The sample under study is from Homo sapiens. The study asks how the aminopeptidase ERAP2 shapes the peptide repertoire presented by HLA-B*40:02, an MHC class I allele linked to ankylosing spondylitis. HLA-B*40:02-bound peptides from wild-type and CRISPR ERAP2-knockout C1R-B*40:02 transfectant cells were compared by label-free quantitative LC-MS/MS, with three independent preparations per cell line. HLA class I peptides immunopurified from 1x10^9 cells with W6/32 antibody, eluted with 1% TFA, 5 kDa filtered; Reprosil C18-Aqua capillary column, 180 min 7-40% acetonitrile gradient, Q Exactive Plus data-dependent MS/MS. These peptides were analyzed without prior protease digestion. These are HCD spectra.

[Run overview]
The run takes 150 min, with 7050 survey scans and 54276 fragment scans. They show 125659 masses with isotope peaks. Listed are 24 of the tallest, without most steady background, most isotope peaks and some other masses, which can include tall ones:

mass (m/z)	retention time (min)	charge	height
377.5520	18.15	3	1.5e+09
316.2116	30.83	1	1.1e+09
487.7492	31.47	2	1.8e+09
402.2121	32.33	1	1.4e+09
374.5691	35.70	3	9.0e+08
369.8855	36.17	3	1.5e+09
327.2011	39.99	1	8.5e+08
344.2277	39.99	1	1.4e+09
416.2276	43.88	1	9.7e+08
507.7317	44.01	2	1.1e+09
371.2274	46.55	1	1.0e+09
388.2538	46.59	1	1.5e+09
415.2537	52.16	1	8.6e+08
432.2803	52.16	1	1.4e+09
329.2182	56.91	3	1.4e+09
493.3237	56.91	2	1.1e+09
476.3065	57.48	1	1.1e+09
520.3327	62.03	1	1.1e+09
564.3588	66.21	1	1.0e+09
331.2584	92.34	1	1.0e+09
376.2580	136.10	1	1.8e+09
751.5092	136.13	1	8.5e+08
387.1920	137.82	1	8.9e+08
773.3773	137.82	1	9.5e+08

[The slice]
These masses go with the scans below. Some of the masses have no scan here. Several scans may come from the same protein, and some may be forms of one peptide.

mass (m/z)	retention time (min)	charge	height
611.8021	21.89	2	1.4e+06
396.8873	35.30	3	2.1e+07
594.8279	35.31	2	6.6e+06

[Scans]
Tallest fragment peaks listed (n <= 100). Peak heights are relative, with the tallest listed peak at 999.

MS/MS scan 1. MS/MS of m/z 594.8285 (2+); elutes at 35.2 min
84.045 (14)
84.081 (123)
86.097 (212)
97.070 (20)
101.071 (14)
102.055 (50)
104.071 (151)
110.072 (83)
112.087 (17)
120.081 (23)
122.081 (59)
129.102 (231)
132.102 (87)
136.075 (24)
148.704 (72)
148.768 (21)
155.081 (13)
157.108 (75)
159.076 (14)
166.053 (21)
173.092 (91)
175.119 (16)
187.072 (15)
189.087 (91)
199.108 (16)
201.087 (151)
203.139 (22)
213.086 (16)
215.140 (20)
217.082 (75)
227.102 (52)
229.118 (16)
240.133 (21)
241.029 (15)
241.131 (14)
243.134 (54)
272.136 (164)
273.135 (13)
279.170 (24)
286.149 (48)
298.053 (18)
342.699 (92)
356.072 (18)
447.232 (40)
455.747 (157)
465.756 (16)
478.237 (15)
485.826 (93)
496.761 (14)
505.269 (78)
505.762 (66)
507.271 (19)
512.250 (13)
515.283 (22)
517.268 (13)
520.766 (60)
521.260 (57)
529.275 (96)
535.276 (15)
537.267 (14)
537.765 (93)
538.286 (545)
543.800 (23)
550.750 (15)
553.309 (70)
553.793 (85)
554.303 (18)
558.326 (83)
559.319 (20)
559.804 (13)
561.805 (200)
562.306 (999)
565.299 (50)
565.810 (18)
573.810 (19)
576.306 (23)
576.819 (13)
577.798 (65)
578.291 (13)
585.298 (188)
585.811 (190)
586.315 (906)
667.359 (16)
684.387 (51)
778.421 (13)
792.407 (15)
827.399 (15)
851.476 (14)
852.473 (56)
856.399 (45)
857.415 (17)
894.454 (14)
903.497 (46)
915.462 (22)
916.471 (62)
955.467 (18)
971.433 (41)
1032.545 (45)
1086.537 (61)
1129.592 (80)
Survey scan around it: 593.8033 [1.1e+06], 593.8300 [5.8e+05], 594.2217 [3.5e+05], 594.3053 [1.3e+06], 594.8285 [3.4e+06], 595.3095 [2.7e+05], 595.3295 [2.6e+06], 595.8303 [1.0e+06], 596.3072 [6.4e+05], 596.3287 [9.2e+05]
Peak identities: y(1) +L 132.102 | y(2) +F 279.170 | y(4) +PE 505.269 | y(7) +KNR 903.497 | y(8) +E 1032.545 | b(2) +RE 286.149 | b(5) +KNR 684.387 | b(5)++ 342.699 | b(7)++ +PE 455.747 | b(8)++ +F 529.275 | b(5)-NH3 667.359 | b(7)-NH3++ 447.232 | b(8)-NH3++ 520.766 | p-NH3++ 586.315 | Imm-E-H2O 84.045 | Imm-K-NH3 84.081 | Imm-L/I 86.097 | Imm-E 102.055 | Imm-R-NH3 112.087 | Imm-F 120.081
Sequences that fit: {"REKNRPEFL": "strong"}

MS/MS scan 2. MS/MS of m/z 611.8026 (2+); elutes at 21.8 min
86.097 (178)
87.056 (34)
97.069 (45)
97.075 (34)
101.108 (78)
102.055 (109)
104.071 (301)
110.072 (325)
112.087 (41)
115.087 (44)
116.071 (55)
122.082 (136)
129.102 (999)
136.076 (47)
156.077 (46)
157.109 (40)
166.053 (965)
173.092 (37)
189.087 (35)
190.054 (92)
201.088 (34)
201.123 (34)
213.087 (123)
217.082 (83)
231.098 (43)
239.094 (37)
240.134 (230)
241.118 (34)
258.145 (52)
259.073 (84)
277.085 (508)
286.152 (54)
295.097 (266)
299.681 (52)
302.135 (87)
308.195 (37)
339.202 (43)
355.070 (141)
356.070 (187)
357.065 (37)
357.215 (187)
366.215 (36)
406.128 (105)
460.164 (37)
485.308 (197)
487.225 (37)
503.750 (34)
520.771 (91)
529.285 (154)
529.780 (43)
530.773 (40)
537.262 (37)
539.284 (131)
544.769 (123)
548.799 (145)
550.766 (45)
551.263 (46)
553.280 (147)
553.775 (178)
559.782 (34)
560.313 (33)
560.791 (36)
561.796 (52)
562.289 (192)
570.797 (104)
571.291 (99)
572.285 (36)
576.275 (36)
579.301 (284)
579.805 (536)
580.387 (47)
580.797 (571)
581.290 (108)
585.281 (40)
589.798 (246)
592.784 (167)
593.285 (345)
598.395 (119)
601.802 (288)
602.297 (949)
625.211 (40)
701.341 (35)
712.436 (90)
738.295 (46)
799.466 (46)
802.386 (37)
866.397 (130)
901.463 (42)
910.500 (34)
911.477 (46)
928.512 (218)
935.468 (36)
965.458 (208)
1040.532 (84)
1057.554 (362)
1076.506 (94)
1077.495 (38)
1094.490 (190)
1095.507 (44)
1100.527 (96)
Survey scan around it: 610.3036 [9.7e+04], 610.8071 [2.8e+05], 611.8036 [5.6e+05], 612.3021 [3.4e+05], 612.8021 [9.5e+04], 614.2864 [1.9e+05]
Peak identities: y(1) +M[Oxidation] 166.053 | y(2) +E 295.097 | y(5) +NSE 625.211 | y(6) +L 738.295 | y(7) +K 866.397 | y(8) +V 965.458 | y(9) +E 1094.490 | b(2) +KE 258.145 | b(3) +V 357.215 | b(4) +K 485.308 | b(5) +L 598.395 | b(6) +N 712.436 | b(7) +S 799.466 | b(8) +E 928.512 | b(9) +E 1057.554 | b(9)++ 529.285 | y(2)-CH4SO 231.098 | y(2)-H2O 277.085 | y(3)-H2O 406.128 | y(8)-CH4SO 901.463 | y(9)-H2O 1076.506 | y(9)-NH3 1077.495 | b(2)-H2O 240.134 | b(2)-NH3 241.118 | b(3)-H2O 339.202 | b(5)-H2O 580.387 | b(8)-H2O 910.500 | b(8)-NH3 911.477 | b(9)-NH3 1040.532 | b(9)-NH3++ 520.771 | a(1) 101.108 | p-CH4SO++ 579.805 | Imm-L/I 86.097 | Imm-N 87.056 | Imm-E 102.055
Sequences that fit: {"KEVKLNSEEM[Oxidation]": "very strong"}

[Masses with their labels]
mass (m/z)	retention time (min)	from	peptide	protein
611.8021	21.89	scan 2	KEVKLNSEEM[Oxidation]	RIOK3
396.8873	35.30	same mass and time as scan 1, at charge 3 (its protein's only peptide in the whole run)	REKNRPEFL	SENP5 (rests on one peptide)
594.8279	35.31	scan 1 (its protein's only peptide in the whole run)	REKNRPEFL	SENP5 (rests on one peptide)